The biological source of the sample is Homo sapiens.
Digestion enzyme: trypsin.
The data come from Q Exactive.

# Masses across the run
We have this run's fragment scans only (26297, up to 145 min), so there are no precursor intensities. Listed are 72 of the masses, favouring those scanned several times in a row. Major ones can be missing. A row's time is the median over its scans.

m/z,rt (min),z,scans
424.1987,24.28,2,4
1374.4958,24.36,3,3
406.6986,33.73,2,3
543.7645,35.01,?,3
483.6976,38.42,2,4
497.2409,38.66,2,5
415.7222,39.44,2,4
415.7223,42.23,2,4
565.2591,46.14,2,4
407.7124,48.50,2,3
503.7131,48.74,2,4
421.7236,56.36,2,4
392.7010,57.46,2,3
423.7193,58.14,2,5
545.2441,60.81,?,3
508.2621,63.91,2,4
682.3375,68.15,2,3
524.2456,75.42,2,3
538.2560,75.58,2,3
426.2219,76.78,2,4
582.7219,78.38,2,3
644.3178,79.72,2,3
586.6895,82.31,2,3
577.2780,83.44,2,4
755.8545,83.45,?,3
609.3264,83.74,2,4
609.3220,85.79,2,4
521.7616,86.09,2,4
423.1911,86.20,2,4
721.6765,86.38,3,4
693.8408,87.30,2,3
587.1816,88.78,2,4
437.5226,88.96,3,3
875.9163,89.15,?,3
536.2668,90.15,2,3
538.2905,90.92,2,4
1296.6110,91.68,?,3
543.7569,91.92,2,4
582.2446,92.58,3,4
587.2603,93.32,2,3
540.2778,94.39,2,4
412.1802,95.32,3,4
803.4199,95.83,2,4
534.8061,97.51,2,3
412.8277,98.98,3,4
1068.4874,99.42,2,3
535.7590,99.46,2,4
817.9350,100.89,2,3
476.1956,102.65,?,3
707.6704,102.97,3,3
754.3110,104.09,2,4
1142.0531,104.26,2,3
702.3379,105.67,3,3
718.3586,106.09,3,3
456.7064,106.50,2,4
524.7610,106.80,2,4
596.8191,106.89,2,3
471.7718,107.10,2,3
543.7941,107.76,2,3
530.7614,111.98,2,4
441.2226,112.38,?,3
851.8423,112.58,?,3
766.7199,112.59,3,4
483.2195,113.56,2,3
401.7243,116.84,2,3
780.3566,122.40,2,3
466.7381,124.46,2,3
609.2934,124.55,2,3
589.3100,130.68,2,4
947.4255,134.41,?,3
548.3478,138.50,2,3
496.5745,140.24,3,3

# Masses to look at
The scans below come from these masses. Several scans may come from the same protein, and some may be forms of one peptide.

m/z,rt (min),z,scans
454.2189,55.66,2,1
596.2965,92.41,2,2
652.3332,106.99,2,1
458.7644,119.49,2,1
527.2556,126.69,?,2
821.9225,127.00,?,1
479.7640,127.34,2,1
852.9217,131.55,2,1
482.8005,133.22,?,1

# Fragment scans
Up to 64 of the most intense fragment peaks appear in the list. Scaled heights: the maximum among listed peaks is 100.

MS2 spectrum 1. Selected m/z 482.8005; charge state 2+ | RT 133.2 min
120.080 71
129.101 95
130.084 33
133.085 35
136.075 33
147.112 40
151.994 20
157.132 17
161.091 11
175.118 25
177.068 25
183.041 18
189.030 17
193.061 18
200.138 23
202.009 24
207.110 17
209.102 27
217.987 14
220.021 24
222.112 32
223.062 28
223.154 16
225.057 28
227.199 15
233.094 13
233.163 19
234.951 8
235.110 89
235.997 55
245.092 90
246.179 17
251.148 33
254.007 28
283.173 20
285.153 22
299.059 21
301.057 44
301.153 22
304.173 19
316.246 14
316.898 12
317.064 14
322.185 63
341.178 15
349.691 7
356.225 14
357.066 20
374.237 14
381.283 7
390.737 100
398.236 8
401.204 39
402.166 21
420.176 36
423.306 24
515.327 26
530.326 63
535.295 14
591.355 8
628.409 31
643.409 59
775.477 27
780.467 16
Likeliest peptide: LAHLGVQVK
Reliability: confident, 99%
Fragment ions:
120.080 71 unknown
129.101 95 y1-H2O
130.084 33 y1-NH3
133.085 35 unknown
136.075 33 unknown
147.112 40 y1
151.994 20 unknown
157.132 17 a2
161.091 11 unknown
175.118 25 unknown
177.068 25 unknown
183.041 18 unknown
189.030 17 unknown
193.061 18 unknown
200.138 23 unknown
202.009 24 unknown
207.110 17 unknown
209.102 27 unknown
217.987 14 unknown
220.021 24 unknown
222.112 32 unknown
223.062 28 unknown
223.154 16 unknown
225.057 28 unknown
227.199 15 unknown
233.094 13 unknown
233.163 19 unknown
234.951 8 unknown
235.110 89 unknown
235.997 55 unknown
245.092 90 unknown
246.179 17 y2
251.148 33 unknown
254.007 28 unknown
283.173 20 unknown
285.153 22 GVQ internal
299.059 21 unknown
301.057 44 unknown
301.153 22 unknown
304.173 19 b3-H2O
316.246 14 unknown
316.898 12 unknown
317.064 14 unknown
322.185 63 b3
341.178 15 unknown
349.691 7 unknown
356.225 14 y3-H2O
357.066 20 unknown
374.237 14 y3
381.283 7 unknown
390.737 100 y7²⁺
398.236 8 LGVQ internal
401.204 39 unknown
402.166 21 unknown
420.176 36 unknown
423.306 24 unknown
515.327 26 unknown
530.326 63 y5
535.295 14 unknown
591.355 8 b6
628.409 31 unknown
643.409 59 y6
775.477 27 unknown
780.467 16 y7

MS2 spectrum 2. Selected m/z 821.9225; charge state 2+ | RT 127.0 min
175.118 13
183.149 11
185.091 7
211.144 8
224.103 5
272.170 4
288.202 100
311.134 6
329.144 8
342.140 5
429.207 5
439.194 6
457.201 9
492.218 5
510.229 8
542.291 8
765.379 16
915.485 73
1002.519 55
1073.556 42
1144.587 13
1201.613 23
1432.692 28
Likeliest peptide: LPSGSGAASPTGSAVDIR
Reliability: confident, 99%
Fragment ions:
175.118 13 y1
183.149 11 a2
185.091 7 PS internal
211.144 8 b2
224.103 5 unknown
272.170 4 unknown
288.202 100 y2
311.134 6 unknown
329.144 8 PSGS internal
342.140 5 unknown
429.207 5 unknown
439.194 6 unknown
457.201 9 PSGSGA internal
492.218 5 unknown
510.229 8 unknown
542.291 8 unknown
765.379 16 y17²⁺
915.485 73 y9
1002.519 55 y10
1073.556 42 y11
1144.587 13 y12
1201.613 23 y13
1432.692 28 y16

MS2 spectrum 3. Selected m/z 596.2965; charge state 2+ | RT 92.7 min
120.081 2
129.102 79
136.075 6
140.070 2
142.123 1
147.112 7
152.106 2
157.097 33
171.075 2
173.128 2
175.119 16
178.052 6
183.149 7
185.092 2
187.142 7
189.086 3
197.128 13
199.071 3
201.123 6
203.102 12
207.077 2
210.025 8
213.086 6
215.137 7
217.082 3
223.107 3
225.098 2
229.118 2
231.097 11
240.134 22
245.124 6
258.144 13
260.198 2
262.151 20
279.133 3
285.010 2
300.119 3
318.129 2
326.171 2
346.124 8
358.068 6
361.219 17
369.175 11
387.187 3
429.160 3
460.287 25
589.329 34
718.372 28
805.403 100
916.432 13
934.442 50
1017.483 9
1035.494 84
Likeliest peptide: [+43.0058]-ITESEEVVSR
Reliability: fairly confident, 85%
Not ruled out: another sequence or form, doubtful, 15%
Fragment ions:
120.081 2 unknown
129.102 79 a1
136.075 6 unknown
140.070 2 unknown
142.123 1 unknown
147.112 7 unknown
152.106 2 unknown
157.097 33 b1
171.075 2 unknown
173.128 2 unknown
175.119 16 y1
178.052 6 unknown
183.149 7 unknown
185.092 2 unknown
187.142 7 unknown
189.086 3 ES-CO internal
197.128 13 unknown
199.071 3 ES-H2O internal
201.123 6 EV-CO internal
203.102 12 TE-CO internal
207.077 2 unknown
210.025 8 unknown
213.086 6 TE-H2O internal
215.137 7 unknown
217.082 3 ES internal
223.107 3 unknown
225.098 2 unknown
229.118 2 EV internal
231.097 11 TE internal
240.134 22 b2-H2O
245.124 6 y2-NH3
258.144 13 b2
260.198 2 unknown
262.151 20 y2
279.133 3 unknown
285.010 2 unknown
300.119 3 TES-H2O internal
318.129 2 TES internal
326.171 2 unknown
346.124 8 ESE internal
358.068 6 unknown
361.219 17 y3
369.175 11 b3-H2O
387.187 3 b3
429.160 3 unknown
460.287 25 y4
589.329 34 y5
718.372 28 y6
805.403 100 y7
916.432 13 y8-H2O
934.442 50 y8
1017.483 9 unknown
1035.494 84 y9

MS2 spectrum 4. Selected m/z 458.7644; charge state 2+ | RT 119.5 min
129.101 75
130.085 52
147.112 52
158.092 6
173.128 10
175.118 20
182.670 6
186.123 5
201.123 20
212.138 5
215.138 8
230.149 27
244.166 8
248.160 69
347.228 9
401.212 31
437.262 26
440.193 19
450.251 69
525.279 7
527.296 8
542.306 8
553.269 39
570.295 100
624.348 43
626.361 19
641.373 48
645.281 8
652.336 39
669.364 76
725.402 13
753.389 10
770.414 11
Likeliest peptide: [+43.0058]-RQELVTK
Reliability: fairly confident, 90%
Fragment ions:
129.101 75 y1-H2O
130.085 52 y1-NH3
147.112 52 y1
158.092 6 unknown
173.128 10 VT-CO internal
175.118 20 unknown
182.670 6 unknown
186.123 5 unknown
201.123 20 VT internal
212.138 5 unknown
215.138 8 unknown
230.149 27 y2-H2O
244.166 8 unknown
248.160 69 y2
347.228 9 y3
401.212 31 unknown
437.262 26 unknown
440.193 19 unknown
450.251 69 precursor-NH3²⁺
525.279 7 unknown
527.296 8 unknown
542.306 8 a4
553.269 39 b4-NH3
570.295 100 b4
624.348 43 unknown
626.361 19 unknown
641.373 48 a5
645.281 8 unknown
652.336 39 b5-NH3
669.364 76 b5
725.402 13 unknown
753.389 10 b6-NH3
770.414 11 b6

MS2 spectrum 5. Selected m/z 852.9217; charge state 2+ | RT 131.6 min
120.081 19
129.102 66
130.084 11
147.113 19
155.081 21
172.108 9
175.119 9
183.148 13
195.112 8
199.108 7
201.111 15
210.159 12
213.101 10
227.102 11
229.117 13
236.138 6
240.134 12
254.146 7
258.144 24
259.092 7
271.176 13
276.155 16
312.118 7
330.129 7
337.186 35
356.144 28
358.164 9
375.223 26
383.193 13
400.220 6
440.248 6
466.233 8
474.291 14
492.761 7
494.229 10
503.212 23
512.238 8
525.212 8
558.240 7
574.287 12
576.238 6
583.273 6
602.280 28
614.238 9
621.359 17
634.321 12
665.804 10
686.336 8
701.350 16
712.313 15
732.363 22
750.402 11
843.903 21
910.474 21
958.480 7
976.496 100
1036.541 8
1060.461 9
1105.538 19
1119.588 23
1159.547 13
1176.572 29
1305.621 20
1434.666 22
Likeliest peptide: [+43.0058]-KVEEAEPEEFVVEK
Reliability: fairly confident, 90%
Fragment ions:
120.081 19 imm F
129.102 66 y1-H2O
130.084 11 y1-NH3
147.113 19 y1
155.081 21 unknown
172.108 9 b1
175.119 9 unknown
183.148 13 unknown
195.112 8 unknown
199.108 7 EP-CO internal
201.111 15 unknown
210.159 12 unknown
213.101 10 unknown
227.102 11 EP internal
229.117 13 VE internal
236.138 6 unknown
240.134 12 unknown
254.146 7 b2-NH3
258.144 24 y2-H2O
259.092 7 EE internal
271.176 13 b2
276.155 16 y2
312.118 7 EEA-H2O internal
330.129 7 EEA internal
337.186 35 unknown
356.144 28 EPE internal
358.164 9 unknown
375.223 26 y3
383.193 13 b3-NH3
400.220 6 b3
440.248 6 unknown
466.233 8 unknown
474.291 14 y4
492.761 7 unknown
494.229 10 unknown
503.212 23 PEEF internal
512.238 8 b4-NH3
525.212 8 unknown
558.240 7 unknown
574.287 12 unknown
576.238 6 unknown
583.273 6 b5-NH3
602.280 28 PEEFV internal
614.238 9 unknown
621.359 17 y5
634.321 12 unknown
665.804 10 b11²⁺
686.336 8 unknown
701.350 16 PEEFVV internal
712.313 15 b6-NH3
732.363 22 unknown
750.402 11 y6
843.903 21 unknown
910.474 21 unknown
958.480 7 y8-H2O
976.496 100 y8
1036.541 8 unknown
1060.461 9 unknown
1105.538 19 y9
1119.588 23 unknown
1159.547 13 y10-NH3
1176.572 29 y10
1305.621 20 y11
1434.666 22 y12

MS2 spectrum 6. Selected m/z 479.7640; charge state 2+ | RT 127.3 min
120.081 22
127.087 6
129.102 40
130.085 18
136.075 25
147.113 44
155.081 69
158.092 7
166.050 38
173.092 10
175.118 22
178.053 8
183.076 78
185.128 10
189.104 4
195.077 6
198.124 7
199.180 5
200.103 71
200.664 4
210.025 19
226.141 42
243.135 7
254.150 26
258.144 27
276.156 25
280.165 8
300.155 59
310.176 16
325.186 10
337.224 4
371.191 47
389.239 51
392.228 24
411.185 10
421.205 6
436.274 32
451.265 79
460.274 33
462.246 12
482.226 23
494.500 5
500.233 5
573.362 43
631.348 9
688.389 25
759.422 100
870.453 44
Likeliest peptide: AQADLALEK
Reliability: confident, 99%
Fragment ions:
120.081 22 unknown
127.087 6 unknown
129.102 40 y1-H2O
130.085 18 y1-NH3
136.075 25 unknown
147.113 44 y1
155.081 69 unknown
158.092 7 unknown
166.050 38 unknown
173.092 10 unknown
175.118 22 unknown
178.053 8 unknown
183.076 78 b2-NH3
185.128 10 LA internal
189.104 4 unknown
195.077 6 unknown
198.124 7 unknown
199.180 5 unknown
200.103 71 b2
200.664 4 unknown
210.025 19 unknown
226.141 42 unknown
243.135 7 LE internal
254.150 26 unknown
258.144 27 y2-H2O
276.156 25 y2
280.165 8 unknown
300.155 59 ADL internal
310.176 16 unknown
325.186 10 unknown
337.224 4 unknown
371.191 47 ADLA internal
389.239 51 y3
392.228 24 unknown
411.185 10 unknown
421.205 6 unknown
436.274 32 unknown
451.265 79 unknown
460.274 33 y4
462.246 12 unknown
482.226 23 b5-NH3
494.500 5 unknown
500.233 5 unknown
573.362 43 y5
631.348 9 unknown
688.389 25 y6
759.422 100 y7
870.453 44 y8-NH3

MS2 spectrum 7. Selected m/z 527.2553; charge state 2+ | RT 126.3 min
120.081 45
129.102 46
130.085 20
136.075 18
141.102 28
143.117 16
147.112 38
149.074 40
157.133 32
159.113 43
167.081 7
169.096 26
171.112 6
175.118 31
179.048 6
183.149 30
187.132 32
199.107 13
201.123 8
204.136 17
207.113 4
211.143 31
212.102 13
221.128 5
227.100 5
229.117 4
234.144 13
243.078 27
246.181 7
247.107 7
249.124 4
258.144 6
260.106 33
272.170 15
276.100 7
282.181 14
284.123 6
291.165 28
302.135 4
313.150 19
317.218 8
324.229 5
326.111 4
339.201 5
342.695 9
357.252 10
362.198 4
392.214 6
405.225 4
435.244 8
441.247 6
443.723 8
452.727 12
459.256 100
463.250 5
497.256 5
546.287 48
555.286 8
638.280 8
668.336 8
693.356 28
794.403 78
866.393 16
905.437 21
Likeliest peptide: MQTFSPAGSK
Reliability: confident, 99%
Fragment ions:
120.081 45 imm F
129.102 46 y1-H2O
130.085 20 y1-NH3
136.075 18 unknown
141.102 28 PA-CO internal
143.117 16 unknown
147.112 38 y1
149.074 40 unknown
157.133 32 unknown
159.113 43 unknown
167.081 7 unknown
169.096 26 PA internal
171.112 6 unknown
175.118 31 unknown
179.048 6 unknown
183.149 30 unknown
187.132 32 unknown
199.107 13 unknown
201.123 8 unknown
204.136 17 unknown
207.113 4 unknown
211.143 31 unknown
212.102 13 unknown
221.128 5 y5-H2O²⁺
227.100 5 unknown
229.117 4 unknown
234.144 13 y2
243.078 27 b2-NH3
246.181 7 unknown
247.107 7 unknown
249.124 4 TF internal
258.144 6 unknown
260.106 33 b2
272.170 15 unknown
276.100 7 unknown
282.181 14 unknown
284.123 6 unknown
291.165 28 y3
302.135 4 unknown
313.150 19 SPAG internal
317.218 8 unknown
324.229 5 unknown
326.111 4 unknown
339.201 5 unknown
342.695 9 unknown
357.252 10 unknown
362.198 4 y4
392.214 6 unknown
405.225 4 unknown
435.244 8 unknown
441.247 6 y5-H2O
443.723 8 unknown
452.727 12 y9-H2O²⁺
459.256 100 y5
463.250 5 unknown
497.256 5 unknown
546.287 48 y6
555.286 8 unknown
638.280 8 unknown
668.336 8 unknown
693.356 28 y7
794.403 78 y8
866.393 16 unknown
905.437 21 y9-NH3

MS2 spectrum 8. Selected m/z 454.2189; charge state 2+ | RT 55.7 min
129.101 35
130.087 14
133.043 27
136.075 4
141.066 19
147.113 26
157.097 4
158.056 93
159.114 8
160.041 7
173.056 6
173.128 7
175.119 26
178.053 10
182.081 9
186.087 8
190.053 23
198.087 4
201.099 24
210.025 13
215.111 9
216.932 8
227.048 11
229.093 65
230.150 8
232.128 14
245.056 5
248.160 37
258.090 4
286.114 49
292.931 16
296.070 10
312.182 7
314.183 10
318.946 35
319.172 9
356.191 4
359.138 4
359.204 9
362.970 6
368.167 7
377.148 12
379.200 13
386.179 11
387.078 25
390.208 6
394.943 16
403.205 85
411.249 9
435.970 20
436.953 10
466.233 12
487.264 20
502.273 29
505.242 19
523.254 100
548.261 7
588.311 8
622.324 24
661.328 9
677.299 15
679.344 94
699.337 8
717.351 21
Likeliest peptide: [+43.0058]-GGAGVGSMTK
Reliability: fairly confident, 90%
Fragment ions:
129.101 35 y1-H2O
130.087 14 y1-NH3
133.043 27 unknown
136.075 4 unknown
141.066 19 unknown
147.113 26 y1
157.097 4 GV internal
158.056 93 b2
159.114 8 unknown
160.041 7 unknown
173.056 6 unknown
173.128 7 unknown
175.119 26 unknown
178.053 10 unknown
182.081 9 unknown
186.087 8 GAG internal
190.053 23 unknown
198.087 4 unknown
201.099 24 a3
210.025 13 unknown
215.111 9 unknown
216.932 8 unknown
227.048 11 unknown
229.093 65 b3
230.150 8 y2-H2O
232.128 14 unknown
245.056 5 unknown
248.160 37 y2
258.090 4 unknown
286.114 49 b4
292.931 16 unknown
296.070 10 unknown
312.182 7 unknown
314.183 10 unknown
318.946 35 unknown
319.172 9 unknown
356.191 4 unknown
359.138 4 unknown
359.204 9 unknown
362.970 6 unknown
368.167 7 unknown
377.148 12 GSMT internal
379.200 13 y3
386.179 11 unknown
387.078 25 unknown
390.208 6 unknown
394.943 16 unknown
403.205 85 unknown
411.249 9 unknown
435.970 20 unknown
436.953 10 unknown
466.233 12 y4
487.264 20 unknown
502.273 29 unknown
505.242 19 y5-H2O
523.254 100 y5
548.261 7 unknown
588.311 8 unknown
622.324 24 y6
661.328 9 y7-H2O
677.299 15 unknown
679.344 94 y7
699.337 8 unknown
717.351 21 unknown

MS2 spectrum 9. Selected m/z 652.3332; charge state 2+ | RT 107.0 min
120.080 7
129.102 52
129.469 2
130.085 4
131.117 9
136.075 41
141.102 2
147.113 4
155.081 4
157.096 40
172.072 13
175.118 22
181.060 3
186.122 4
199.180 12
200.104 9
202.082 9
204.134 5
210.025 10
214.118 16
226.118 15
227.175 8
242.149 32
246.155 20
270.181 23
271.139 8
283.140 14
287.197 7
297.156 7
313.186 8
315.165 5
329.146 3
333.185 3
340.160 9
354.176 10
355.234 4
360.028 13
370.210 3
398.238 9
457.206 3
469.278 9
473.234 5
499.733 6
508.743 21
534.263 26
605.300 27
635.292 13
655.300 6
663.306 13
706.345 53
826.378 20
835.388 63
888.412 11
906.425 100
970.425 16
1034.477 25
Likeliest peptide: [+43.0058]-LLQAETASNSAR
Reliability: fairly confident, 90%
Fragment ions:
120.080 7 unknown
129.102 52 a1
129.469 2 unknown
130.085 4 unknown
131.117 9 unknown
136.075 41 unknown
141.102 2 unknown
147.113 4 unknown
155.081 4 unknown
157.096 40 b1
172.072 13 unknown
175.118 22 y1
181.060 3 unknown
186.122 4 unknown
199.180 12 unknown
200.104 9 QA internal
202.082 9 SN internal
204.134 5 unknown
210.025 10 unknown
214.118 16 unknown
226.118 15 unknown
227.175 8 unknown
242.149 32 LQ internal
246.155 20 y2
270.181 23 b2
271.139 8 unknown
283.140 14 unknown
287.197 7 unknown
297.156 7 unknown
313.186 8 LQA internal
315.165 5 unknown
329.146 3 QAE internal
333.185 3 y3
340.160 9 unknown
354.176 10 unknown
355.234 4 unknown
360.028 13 unknown
370.210 3 unknown
398.238 9 b3
457.206 3 unknown
469.278 9 b4
473.234 5 unknown
499.733 6 unknown
508.743 21 y10-H2O²⁺
534.263 26 y5
605.300 27 y6
635.292 13 unknown
655.300 6 unknown
663.306 13 unknown
706.345 53 y7
826.378 20 unknown
835.388 63 y8
888.412 11 y9-H2O
906.425 100 y9
970.425 16 unknown
1034.477 25 y10

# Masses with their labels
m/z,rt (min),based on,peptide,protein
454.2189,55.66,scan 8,[+43.0058]-GGAGVGSMTK,RPS19
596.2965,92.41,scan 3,[+43.0058]-ITESEEVVSR,LMNA
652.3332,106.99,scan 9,[+43.0058]-LLQAETASNSAR,NUMA1
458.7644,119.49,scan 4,[+43.0058]-RQELVTK,RPN1
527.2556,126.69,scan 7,MQTFSPAGSK,LAMA5
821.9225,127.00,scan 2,LPSGSGAASPTGSAVDIR,AHNAK
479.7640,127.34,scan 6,AQADLALEK,NUMA1
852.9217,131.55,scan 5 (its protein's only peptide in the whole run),[+43.0058]-KVEEAEPEEFVVEK,CBX3 (rests on one peptide)
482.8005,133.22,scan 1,LAHLGVQVK,RPN1

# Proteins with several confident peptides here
- Scans 1 and 4: 2 peptides of Dolichyl-diphosphooligosaccharide--protein glycosyltransferase subunit 1 (RPN1, P04843). These scans cover residues 81-89 and 593-599 of its 607 residues.
- Scans 6 and 9: 2 peptides of Nuclear mitotic apparatus protein 1 (NUMA1, Q14980). These scans cover residues 1016-1024 and 1271-1282 of its 2115 residues.